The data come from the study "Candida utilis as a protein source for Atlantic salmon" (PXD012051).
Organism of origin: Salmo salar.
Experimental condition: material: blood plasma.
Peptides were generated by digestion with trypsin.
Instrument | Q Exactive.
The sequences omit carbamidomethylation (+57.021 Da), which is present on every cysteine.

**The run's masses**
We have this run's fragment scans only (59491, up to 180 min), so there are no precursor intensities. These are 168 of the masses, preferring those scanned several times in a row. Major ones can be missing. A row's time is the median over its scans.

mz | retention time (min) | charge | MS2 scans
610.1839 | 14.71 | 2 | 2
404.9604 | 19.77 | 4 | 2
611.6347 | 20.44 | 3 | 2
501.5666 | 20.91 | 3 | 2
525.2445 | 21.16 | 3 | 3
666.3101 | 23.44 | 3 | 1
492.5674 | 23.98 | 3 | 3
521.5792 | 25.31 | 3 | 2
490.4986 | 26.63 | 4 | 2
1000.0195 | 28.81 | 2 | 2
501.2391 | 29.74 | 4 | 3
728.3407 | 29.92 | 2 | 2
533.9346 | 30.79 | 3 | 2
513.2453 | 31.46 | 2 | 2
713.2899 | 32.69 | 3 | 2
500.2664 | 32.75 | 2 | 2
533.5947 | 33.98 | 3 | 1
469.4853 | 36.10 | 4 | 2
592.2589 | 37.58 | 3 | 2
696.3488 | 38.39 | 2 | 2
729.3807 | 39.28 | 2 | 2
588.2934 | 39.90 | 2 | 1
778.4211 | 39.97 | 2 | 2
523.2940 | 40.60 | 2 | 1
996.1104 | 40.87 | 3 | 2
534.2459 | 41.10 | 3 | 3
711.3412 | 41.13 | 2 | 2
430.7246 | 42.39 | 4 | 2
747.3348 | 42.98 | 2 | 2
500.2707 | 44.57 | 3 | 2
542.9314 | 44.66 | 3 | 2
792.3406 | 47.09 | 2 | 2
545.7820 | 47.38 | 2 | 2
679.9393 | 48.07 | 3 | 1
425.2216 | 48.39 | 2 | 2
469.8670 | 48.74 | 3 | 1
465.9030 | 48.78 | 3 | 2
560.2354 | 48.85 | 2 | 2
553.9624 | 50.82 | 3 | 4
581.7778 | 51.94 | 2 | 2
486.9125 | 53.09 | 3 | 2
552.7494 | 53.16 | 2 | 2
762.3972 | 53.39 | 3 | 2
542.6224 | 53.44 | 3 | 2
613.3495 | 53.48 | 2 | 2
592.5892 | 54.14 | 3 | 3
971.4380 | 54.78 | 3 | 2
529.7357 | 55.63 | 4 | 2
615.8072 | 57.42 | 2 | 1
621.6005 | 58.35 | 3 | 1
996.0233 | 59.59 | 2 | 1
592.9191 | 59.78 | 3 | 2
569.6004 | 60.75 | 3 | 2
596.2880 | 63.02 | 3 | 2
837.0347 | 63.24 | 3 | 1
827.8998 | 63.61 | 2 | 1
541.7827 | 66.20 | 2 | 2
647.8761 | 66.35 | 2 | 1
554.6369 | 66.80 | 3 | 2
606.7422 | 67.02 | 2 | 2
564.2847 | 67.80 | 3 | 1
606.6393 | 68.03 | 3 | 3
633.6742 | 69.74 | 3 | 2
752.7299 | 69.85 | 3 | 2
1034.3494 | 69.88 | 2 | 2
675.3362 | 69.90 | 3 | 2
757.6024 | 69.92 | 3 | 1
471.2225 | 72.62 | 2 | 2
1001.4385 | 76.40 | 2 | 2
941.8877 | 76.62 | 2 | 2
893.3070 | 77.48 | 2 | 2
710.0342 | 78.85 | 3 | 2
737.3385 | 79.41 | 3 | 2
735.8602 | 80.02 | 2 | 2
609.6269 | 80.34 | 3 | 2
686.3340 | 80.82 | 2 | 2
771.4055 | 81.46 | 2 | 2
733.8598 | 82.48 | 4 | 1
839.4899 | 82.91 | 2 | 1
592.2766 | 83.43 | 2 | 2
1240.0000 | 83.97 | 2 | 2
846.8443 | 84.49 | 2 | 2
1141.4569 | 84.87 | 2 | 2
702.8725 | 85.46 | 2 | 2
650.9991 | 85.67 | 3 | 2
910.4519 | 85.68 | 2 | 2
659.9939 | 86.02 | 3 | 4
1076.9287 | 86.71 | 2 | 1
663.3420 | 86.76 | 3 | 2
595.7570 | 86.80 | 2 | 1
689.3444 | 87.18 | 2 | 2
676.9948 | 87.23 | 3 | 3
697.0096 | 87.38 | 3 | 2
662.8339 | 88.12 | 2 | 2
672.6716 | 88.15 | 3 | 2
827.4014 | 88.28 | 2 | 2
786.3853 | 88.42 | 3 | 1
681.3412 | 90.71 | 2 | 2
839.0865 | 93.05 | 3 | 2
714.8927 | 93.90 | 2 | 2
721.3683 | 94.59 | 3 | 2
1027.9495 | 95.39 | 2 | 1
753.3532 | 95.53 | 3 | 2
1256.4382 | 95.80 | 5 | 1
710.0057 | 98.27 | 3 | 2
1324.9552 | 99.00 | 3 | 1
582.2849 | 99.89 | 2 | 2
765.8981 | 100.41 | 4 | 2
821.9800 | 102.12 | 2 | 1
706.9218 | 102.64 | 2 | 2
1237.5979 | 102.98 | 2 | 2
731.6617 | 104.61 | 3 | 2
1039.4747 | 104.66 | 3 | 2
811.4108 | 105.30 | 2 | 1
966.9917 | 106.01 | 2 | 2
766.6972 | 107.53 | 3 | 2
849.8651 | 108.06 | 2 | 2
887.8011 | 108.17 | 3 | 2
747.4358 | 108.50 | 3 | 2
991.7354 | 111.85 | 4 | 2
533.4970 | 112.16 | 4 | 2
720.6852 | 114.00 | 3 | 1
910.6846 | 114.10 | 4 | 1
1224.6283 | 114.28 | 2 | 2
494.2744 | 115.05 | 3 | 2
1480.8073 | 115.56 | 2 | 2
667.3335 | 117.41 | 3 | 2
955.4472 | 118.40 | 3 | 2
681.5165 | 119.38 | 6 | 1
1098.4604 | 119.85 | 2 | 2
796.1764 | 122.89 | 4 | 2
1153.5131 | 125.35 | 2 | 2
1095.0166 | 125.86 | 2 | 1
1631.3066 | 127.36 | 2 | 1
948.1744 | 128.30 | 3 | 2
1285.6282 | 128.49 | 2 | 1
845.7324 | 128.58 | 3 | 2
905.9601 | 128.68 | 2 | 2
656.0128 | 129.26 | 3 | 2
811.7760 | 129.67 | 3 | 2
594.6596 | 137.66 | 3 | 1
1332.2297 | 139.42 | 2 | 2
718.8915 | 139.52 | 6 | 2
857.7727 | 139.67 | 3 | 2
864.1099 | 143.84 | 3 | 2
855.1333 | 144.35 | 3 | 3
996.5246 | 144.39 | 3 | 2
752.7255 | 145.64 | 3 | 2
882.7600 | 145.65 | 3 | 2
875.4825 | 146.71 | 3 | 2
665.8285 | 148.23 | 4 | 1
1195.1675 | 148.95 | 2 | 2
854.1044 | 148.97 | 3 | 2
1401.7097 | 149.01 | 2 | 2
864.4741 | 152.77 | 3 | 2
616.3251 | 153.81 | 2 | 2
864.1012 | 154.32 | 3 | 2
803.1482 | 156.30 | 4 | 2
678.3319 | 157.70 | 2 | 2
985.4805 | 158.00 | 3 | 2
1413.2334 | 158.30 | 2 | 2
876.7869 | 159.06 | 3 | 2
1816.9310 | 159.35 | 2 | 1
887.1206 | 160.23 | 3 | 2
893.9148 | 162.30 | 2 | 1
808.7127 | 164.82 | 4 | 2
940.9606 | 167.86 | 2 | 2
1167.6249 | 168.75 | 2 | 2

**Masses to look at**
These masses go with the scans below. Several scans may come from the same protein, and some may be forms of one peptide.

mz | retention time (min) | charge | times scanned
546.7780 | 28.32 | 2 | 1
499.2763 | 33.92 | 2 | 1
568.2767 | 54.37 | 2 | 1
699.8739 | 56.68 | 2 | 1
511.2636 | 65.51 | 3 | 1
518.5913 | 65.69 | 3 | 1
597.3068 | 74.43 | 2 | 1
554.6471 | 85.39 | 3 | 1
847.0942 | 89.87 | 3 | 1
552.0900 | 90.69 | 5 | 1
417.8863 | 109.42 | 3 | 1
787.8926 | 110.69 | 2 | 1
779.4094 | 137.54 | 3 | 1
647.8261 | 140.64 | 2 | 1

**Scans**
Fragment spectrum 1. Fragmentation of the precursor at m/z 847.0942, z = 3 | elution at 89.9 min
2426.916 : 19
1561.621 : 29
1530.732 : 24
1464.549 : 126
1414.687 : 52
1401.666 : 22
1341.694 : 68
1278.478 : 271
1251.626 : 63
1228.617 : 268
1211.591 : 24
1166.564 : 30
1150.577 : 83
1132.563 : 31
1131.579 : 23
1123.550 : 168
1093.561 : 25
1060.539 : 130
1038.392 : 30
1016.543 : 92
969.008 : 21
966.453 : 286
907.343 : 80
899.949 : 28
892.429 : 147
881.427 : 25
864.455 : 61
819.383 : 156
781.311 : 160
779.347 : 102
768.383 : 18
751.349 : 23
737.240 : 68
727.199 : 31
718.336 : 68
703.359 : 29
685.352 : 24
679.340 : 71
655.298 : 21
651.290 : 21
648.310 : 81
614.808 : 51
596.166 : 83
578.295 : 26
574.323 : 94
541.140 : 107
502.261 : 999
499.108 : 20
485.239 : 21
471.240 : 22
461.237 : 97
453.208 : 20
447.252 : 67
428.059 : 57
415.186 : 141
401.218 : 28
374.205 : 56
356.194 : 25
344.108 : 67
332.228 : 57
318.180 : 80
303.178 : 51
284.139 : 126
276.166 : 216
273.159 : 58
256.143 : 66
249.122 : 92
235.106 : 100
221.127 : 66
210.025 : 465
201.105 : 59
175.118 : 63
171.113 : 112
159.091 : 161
Shortlist: {"VAFTPGVAEGHMLPDGGSLQLGQEK selected as M+1": "90%"}
From: Pentraxin-related protein PTX3 (LOC106613249, A0A1S3T2H8)
What each peak is:
y4: 461.237
y5: 574.323
y10: 1016.543
y11: 1131.579
y12: 1228.617
y12 2+: 614.808
y13: 1341.694
y21 2+: 1060.539
b2: 171.113
b3: 318.180
y6-NH3: 685.352
y12-NH3: 1211.591
b4-H2O: 401.218
b23-NH3 2+: 1123.550

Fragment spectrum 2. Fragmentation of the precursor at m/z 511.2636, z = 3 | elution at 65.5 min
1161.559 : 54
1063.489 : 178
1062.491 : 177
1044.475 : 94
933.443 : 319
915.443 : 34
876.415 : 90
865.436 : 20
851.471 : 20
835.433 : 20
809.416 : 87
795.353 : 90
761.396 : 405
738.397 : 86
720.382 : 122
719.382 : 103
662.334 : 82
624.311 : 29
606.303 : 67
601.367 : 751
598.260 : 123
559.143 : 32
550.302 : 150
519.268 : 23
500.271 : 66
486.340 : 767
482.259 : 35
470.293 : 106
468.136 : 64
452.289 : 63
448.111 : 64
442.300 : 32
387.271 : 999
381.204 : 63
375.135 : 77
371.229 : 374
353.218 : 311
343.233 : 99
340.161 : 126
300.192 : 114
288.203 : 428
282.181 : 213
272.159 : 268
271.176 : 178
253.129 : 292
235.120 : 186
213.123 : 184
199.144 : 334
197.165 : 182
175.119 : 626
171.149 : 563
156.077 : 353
Shortlist: {"VVTAVEGDCDVVLR": "99%"}
From: Alpha-2-HS-glycoprotein 2 (ahsg2, A0A1S3R078)
What each peak is:
y1: 175.119
y2: 288.203
y3: 387.271
y4: 486.340
y5: 601.367
y6: 761.396
y6 2+: 381.204
y8: 933.443
y9: 1062.491
y10: 1161.559
b2: 199.144
b3: 300.192
b4: 371.229
b5: 470.293
y2-NH3: 271.176
y8-H2O: 915.443
y9-H2O: 1044.475
b3-H2O: 282.181
b4-H2O: 353.218
b5-H2O: 452.289
a2: 171.149
a4: 343.233
a5: 442.300
VTA internal: 272.159
CDV internal: 375.135
GDCD internal: 448.111
y9 13C: 1063.489

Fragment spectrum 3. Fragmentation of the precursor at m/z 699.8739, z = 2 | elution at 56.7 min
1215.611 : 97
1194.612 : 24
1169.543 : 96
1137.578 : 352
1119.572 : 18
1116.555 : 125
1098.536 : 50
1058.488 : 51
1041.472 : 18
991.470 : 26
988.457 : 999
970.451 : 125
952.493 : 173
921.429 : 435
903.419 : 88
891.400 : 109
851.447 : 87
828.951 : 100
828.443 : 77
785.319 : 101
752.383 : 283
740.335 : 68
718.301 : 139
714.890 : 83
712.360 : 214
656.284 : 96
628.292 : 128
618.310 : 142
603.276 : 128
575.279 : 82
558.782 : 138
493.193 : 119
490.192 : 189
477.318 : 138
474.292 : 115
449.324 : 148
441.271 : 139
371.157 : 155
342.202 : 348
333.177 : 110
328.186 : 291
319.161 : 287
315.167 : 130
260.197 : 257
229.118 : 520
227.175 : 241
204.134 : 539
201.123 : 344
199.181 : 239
Shortlist: unknown

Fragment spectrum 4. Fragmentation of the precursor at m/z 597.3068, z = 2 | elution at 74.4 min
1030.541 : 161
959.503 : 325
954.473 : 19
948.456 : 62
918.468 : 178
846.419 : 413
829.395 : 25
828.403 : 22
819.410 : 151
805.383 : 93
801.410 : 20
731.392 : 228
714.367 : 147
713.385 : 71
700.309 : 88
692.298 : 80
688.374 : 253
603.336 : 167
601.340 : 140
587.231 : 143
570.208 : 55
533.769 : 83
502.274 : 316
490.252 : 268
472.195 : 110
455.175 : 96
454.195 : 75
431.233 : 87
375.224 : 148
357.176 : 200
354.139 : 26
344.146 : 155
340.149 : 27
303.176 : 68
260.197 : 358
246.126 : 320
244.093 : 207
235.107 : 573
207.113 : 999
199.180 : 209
Shortlist: {"YALN[Deamidated]QIDDIK": "99%"}
From: Alpha-2-HS-glycoprotein 2 (ahsg2, A0A1S3R078)
What each peak is:
y2: 260.197
y3: 375.224
y4: 490.252
y5: 603.336
y6: 731.392
y7: 846.419
y8: 959.503
y9: 1030.541
b2: 235.107
y6-H2O: 713.385
y6-NH3: 714.367
y7-H2O: 828.403
y7-NH3: 829.395
a2: 207.113
N[Deamidated]Q internal: 244.093
IDD internal: 344.146
LN[Deamidated]Q internal: 357.176

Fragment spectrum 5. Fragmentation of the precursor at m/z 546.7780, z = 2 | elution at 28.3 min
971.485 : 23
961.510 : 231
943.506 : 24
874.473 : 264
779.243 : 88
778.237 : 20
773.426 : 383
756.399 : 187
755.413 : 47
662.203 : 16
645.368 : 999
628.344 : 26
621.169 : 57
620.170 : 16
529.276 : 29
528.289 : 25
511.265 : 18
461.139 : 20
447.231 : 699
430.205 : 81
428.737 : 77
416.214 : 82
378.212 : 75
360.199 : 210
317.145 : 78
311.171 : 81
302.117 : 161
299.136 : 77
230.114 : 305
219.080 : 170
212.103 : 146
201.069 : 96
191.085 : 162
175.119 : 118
Shortlist: {"MSTQVVSGGAR": "99%"}
From: Alpha-2-HS-glycoprotein 2 (ahsg2, A0A1S3R078)
What each peak is:
y1: 175.119
y4: 360.199
y5: 447.231
y7: 645.368
y8: 773.426
y9: 874.473
y10: 961.510
b2: 219.080
y5-NH3: 430.205
y6-H2O: 528.289
y6-NH3: 529.276
y7-NH3: 628.344
y8-H2O: 755.413
y8-NH3: 756.399
y8-H2O 2+: 378.212
y9-H2O 2+: 428.737
b2-H2O: 201.069
b3-H2O: 302.117
a2: 191.085
TQ-H2O internal: 212.103
TQ internal: 230.114
STQ-H2O internal: 299.136
STQ internal: 317.145
STQV internal: 416.214

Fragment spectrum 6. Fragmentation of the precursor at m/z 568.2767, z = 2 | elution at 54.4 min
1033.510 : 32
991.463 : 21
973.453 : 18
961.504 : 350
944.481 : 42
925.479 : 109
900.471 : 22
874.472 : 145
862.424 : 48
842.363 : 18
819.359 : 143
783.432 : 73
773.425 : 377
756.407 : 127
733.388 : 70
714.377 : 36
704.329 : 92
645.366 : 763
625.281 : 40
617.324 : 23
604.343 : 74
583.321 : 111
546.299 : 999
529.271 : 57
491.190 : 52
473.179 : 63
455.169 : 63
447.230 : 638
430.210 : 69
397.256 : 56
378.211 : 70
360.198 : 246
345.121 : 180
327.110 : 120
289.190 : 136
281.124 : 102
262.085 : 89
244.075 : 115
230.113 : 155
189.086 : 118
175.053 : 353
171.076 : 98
Compared with scan 5, this peptide measures about 43.00 Da heavier. Recurring here: scan 5's y4, y5, y7, y8, y9 and y10. Moved by the same mass: scan 5's b2 to 262.085.
Shortlist: {"[Carbamyl]-MSTQVVSGGAR": "90%"}
From: Alpha-2-HS-glycoprotein 2 (ahsg2, A0A1S3R078)
What each peak is:
y4: 360.198
y5: 447.230
y6: 546.299
y7: 645.366
y8: 773.425
y9: 874.472
y10: 961.504
b1: 175.053
b2: 262.085
b4: 491.190
y6-NH3: 529.271
y8-H2O 2+: 378.211
y10-NH3: 944.481
b2-H2O: 244.075
b3-H2O: 345.121
b4-H2O: 473.179
ST-H2O internal: 171.076
ST internal: 189.086
TQ internal: 230.113

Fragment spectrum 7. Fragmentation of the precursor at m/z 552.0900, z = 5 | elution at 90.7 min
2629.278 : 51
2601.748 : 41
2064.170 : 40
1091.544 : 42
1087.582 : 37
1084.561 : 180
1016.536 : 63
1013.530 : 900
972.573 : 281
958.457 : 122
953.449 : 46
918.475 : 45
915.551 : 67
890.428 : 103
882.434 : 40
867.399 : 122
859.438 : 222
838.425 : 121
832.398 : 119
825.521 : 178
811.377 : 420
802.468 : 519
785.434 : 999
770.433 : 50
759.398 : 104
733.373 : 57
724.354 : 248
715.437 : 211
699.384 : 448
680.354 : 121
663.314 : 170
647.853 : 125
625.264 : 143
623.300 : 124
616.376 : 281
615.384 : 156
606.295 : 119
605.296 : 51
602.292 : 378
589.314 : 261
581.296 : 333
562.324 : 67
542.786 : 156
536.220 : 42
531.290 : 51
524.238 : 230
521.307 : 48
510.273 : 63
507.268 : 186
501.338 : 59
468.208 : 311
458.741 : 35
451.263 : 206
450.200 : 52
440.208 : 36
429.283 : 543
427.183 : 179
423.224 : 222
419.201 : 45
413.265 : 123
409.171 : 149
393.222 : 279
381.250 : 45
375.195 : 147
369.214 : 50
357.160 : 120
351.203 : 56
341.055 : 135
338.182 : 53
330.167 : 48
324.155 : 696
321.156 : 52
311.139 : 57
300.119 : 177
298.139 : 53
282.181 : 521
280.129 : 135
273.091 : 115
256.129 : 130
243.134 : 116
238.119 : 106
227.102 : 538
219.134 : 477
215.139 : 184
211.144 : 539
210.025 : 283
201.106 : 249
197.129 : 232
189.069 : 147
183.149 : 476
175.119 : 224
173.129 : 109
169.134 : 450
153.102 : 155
Shortlist: {"EAPEPVPDSPAIVSAPLAPMPVCPGKK selected as M+2": "90%"}
From: Alpha-2-HS-glycoprotein 2 (ahsg2, A0A1S3R078)
What each peak is:
y4: 429.283
y5: 589.314
y7: 785.434
y7 2+: 393.222
y8 2+: 458.741
y9: 1013.530
y9 2+: 507.268
y10: 1084.561
y10 2+: 542.786
y12 2+: 647.853
b3: 298.139
b4: 427.183
b5: 524.238
b6: 623.300
b3-H2O: 280.129
b4-H2O: 409.171
b6-H2O: 605.296
SPA-H2O internal: 238.119
SPA internal: 256.129
PAI internal: 282.181
PDS internal: 300.119
PEP internal: 324.155
PVC internal: 357.160
SPAI internal: 369.214
PAIV internal: 381.250
PEPV internal: 423.224
PDSPA internal: 468.208
PLAPM internal: 510.273
PDSPAI internal: 581.296
b6-H2O 13C: 606.295

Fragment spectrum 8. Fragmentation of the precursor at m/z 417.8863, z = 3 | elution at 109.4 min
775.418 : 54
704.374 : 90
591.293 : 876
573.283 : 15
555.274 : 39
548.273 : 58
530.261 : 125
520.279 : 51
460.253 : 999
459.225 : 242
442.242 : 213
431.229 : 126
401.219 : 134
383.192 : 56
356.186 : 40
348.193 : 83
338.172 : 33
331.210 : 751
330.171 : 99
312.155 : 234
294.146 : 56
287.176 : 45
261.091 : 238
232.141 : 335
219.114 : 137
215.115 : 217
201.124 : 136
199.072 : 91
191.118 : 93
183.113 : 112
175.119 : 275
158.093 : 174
Shortlist: {"ESLFAIMEVGR": "99%"}
From: Alpha-2-HS-glycoprotein 2 (ahsg2, A0A1S3R078)
What each peak is:
y1: 175.119
y2: 232.141
y3: 331.210
y4: 460.253
y5: 591.293
y6: 704.374
y7: 775.418
b5: 548.273
y1-NH3: 158.093
y2-NH3: 215.115
y4-H2O: 442.242
y5-H2O: 573.283
b2-H2O: 199.072
b3-H2O: 312.155
b4-H2O: 459.225
b5-H2O: 530.261
a5: 520.279
SL-H2O internal: 183.113
FA-CO internal: 191.118
SL internal: 201.124
FA internal: 219.114
ME internal: 261.091
SLF internal: 348.193

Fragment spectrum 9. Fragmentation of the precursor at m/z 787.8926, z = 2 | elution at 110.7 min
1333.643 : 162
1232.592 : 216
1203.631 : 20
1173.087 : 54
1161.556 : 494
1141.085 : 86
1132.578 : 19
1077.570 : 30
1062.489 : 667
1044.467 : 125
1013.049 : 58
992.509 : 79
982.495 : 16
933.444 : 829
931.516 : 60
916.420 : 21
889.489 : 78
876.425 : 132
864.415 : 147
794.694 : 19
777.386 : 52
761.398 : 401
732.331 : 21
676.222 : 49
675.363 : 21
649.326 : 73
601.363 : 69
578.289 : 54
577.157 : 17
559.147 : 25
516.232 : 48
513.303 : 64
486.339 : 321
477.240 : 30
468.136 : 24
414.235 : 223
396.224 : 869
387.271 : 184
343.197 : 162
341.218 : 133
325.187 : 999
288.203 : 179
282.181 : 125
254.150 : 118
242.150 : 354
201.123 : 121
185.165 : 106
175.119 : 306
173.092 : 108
Against scan 2, this peptide measures about 43.00 Da heavier. Recurring here: scan 2's y2, y3, y4, y5, y6, y8, y9 and y10. Moved by the same mass: scan 2's b2 to 242.150, b3 to 343.197, b4 to 414.235, b5 to 513.303.
Shortlist: {"[Carbamyl]-VVTAVEGDCDVVLR": "85%"}
From: Alpha-2-HS-glycoprotein 2 (ahsg2, A0A1S3R078)
What each peak is:
y1: 175.119
y2: 288.203
y3: 387.271
y4: 486.339
y5: 601.363
y6: 761.398
y7: 876.425
y8: 933.444
y9: 1062.489
y10: 1161.556
y11: 1232.592
y12: 1333.643
b2: 242.150
b3: 343.197
b4: 414.235
b5: 513.303
y8-NH3: 916.420
b3-H2O: 325.187
b4-H2O: 396.224
TA internal: 173.092
VT internal: 201.123

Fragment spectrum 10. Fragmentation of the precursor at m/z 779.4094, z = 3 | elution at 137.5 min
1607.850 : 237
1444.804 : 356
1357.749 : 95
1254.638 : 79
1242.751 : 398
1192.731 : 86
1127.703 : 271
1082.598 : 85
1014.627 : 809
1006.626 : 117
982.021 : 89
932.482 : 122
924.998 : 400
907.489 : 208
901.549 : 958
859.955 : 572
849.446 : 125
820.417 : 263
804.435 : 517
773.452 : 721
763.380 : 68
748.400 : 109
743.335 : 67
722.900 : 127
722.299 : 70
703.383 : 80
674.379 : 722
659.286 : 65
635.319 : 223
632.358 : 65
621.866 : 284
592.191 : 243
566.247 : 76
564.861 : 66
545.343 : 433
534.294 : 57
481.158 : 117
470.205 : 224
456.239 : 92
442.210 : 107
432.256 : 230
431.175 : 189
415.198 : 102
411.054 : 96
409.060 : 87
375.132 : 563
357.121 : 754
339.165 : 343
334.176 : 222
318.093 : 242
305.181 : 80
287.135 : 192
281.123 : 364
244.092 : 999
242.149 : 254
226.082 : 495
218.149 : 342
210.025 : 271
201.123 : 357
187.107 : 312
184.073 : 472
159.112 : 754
Shortlist: {"ENMLLQYSDDIIKVELGSLR": "99%"}
From: Pentraxin-related protein PTX3 (LOC106613249, A0A1S3T2H8)
What each peak is:
y4: 432.256
y5: 545.343
y6: 674.379
y7: 773.452
y8: 901.549
y9: 1014.627
y10: 1127.703
y11: 1242.751
y11 2+: 621.866
y12: 1357.749
y13: 1444.804
y13 2+: 722.900
y14: 1607.850
y14 2+: 804.435
y16 2+: 924.998
b2: 244.092
b3: 375.132
y15-NH3 2+: 859.955
b2-H2O: 226.082
b3-H2O: 357.121
b4-H2O: 470.205
SL internal: 201.123
LQ internal: 242.149
SDD internal: 318.093
SDDI internal: 431.175
YSDD internal: 481.158

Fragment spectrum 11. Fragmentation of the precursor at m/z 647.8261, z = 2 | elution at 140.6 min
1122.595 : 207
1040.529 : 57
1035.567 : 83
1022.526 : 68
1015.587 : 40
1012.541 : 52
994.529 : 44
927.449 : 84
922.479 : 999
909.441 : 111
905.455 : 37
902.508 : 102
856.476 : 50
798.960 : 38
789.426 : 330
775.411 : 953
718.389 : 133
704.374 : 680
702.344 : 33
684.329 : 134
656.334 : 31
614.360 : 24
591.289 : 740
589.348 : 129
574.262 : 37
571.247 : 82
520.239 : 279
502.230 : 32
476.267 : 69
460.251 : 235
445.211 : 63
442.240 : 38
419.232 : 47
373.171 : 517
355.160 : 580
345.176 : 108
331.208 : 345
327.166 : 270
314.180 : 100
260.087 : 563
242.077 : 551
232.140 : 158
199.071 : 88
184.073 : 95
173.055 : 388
Relative to scan 8, the neutral mass is about 43.00 Da heavier. Recurring here: that scan's y2, y3, y4 and y7.
Shortlist: {"[Carbamyl]-ESLFAIMEVGR": "90%"}
From: Alpha-2-HS-glycoprotein 2 (ahsg2, A0A1S3R078)
What each peak is:
y2: 232.140
y3: 331.208
y4: 460.251
y7: 775.411
y8: 922.479
y9: 1035.567
y10: 1122.595
b1: 173.055
b2: 260.087
b3: 373.171
b4: 520.239
y3-NH3: 314.180
y4-H2O: 442.240
y5-NH3: 574.262
y8-NH3: 905.455
b2-H2O: 242.077
b3-H2O: 355.160
b4-H2O: 502.230
a3: 345.176
AIME internal: 445.211

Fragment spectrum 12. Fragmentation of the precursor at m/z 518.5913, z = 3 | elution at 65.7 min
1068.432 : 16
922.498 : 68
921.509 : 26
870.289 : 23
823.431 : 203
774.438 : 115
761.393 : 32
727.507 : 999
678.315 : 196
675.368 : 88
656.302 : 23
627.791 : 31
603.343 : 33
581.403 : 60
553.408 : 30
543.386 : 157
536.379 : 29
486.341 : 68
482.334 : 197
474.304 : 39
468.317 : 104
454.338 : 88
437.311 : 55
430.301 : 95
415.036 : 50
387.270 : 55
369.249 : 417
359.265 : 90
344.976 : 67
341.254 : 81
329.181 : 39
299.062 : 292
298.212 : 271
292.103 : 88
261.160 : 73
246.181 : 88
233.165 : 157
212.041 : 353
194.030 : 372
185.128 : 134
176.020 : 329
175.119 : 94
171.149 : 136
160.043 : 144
Shortlist: {"VVTAVEGDCDVVLR plus a sodium ion in place of a proton (+21.982 Da), site not determined": "40%"}
From: Alpha-2-HS-glycoprotein 2 (ahsg2, A0A1S3R078), if the peptide is right
What each peak is:
y1: 175.119
y3: 387.270
y4: 486.341
y6: 761.393
y11 2+: 627.791
y12 2+: 678.315
b10: 1068.432
a2: 171.149

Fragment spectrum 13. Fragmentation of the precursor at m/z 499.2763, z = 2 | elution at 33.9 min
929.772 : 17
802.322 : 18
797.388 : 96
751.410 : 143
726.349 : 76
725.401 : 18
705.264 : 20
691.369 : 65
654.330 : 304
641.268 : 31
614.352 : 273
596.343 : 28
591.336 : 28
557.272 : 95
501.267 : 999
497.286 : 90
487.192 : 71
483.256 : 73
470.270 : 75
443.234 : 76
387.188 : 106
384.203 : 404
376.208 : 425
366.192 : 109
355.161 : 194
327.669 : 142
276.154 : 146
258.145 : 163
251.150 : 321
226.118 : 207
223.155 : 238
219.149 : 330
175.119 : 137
Shortlist: {"FVHLPQEK": "99%"}
From: Apolipoprotein M (apom, A0A1S3NZG5)
What each peak is:
y2: 276.154
y4: 501.267
y5: 614.352
y6: 751.410
y6 2+: 376.208
b3: 384.203
b4: 497.286
y2-H2O: 258.145
y3-NH3: 387.188
y4-H2O: 483.256
y5-H2O: 596.343
b3-H2O: 366.192
a2: 219.149
HL-CO internal: 223.155
PQ internal: 226.118
HL internal: 251.150
PQE internal: 355.161

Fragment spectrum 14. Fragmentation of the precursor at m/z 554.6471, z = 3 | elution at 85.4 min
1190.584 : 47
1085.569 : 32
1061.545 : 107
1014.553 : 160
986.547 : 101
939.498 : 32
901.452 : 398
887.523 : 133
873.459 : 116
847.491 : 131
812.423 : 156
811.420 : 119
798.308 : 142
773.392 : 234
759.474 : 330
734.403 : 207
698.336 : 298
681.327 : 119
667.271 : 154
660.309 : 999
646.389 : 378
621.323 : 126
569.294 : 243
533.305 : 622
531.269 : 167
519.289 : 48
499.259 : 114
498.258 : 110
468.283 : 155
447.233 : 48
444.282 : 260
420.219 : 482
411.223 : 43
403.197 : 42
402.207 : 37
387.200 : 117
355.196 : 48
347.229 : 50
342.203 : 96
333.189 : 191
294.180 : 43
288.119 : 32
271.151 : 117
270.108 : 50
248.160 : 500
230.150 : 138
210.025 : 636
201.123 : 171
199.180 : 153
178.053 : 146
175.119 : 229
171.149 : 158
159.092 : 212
Shortlist: {"RNPYEIQLLLSGTR selected as M+2": "99%"}
From: Pentraxin-related protein PTX3 (LOC106613249, A0A1S3T2H8)
What each peak is:
y1: 175.119
y3: 333.189
y4: 420.219
y5: 533.305
y6: 646.389
y7: 759.474
y8: 887.523
b2: 271.151
b4: 531.269
b5: 660.309
b6: 773.392
b6 2+: 387.200
b7: 901.452
y4-H2O: 402.207
y4-NH3: 403.197
b8-NH3 2+: 499.259
b13-H2O 2+: 734.403
a7: 873.459
LS internal: 201.123

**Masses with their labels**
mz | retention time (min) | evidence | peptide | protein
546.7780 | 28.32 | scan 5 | MSTQVVSGGAR | ahsg2
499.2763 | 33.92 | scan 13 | FVHLPQEK | apom
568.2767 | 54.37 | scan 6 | [Carbamyl]-MSTQVVSGGAR | ahsg2
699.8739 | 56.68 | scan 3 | unknown | -
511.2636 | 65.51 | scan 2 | VVTAVEGDCDVVLR | ahsg2
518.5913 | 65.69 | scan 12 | VVTAVEGDCDVVLR with a sodium ion in place of a proton (+21.982 Da) (unlocalised) (only a guess) | ahsg2, if the peptide is right
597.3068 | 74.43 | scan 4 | YALN[Deamidated]QIDDIK | ahsg2
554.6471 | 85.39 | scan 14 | RNPYEIQLLLSGTR selected as M+2 | Pentraxin-related protein PTX3 (A0A1S3T2H8)
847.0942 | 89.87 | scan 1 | VAFTPGVAEGHMLPDGGSLQLGQEK selected as M+1 | Pentraxin-related protein PTX3 (A0A1S3T2H8)
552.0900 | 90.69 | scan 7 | EAPEPVPDSPAIVSAPLAPMPVCPGKK selected as M+2 | ahsg2
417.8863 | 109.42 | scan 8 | ESLFAIMEVGR | ahsg2
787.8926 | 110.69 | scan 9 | [Carbamyl]-VVTAVEGDCDVVLR | ahsg2
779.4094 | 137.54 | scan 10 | ENMLLQYSDDIIKVELGSLR | Pentraxin-related protein PTX3 (A0A1S3T2H8)
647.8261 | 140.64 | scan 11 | [Carbamyl]-ESLFAIMEVGR | ahsg2

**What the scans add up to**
- Scans 1, 10 and 14: 3 peptides of Pentraxin-related protein PTX3 (LOC106613249, A0A1S3T2H8). These scans cover residues 78-97, 291-304 and 350-374 of its 457 residues.
- Scans 2, 4, 5, 6, 7, 8, 9 and 11: 5 peptides of Alpha-2-HS-glycoprotein 2 (ahsg2, A0A1S3R078). These scans cover residues 57-66, 105-118, 173-194 and 349-375 of its 378 residues. Scan 12 may belong here too.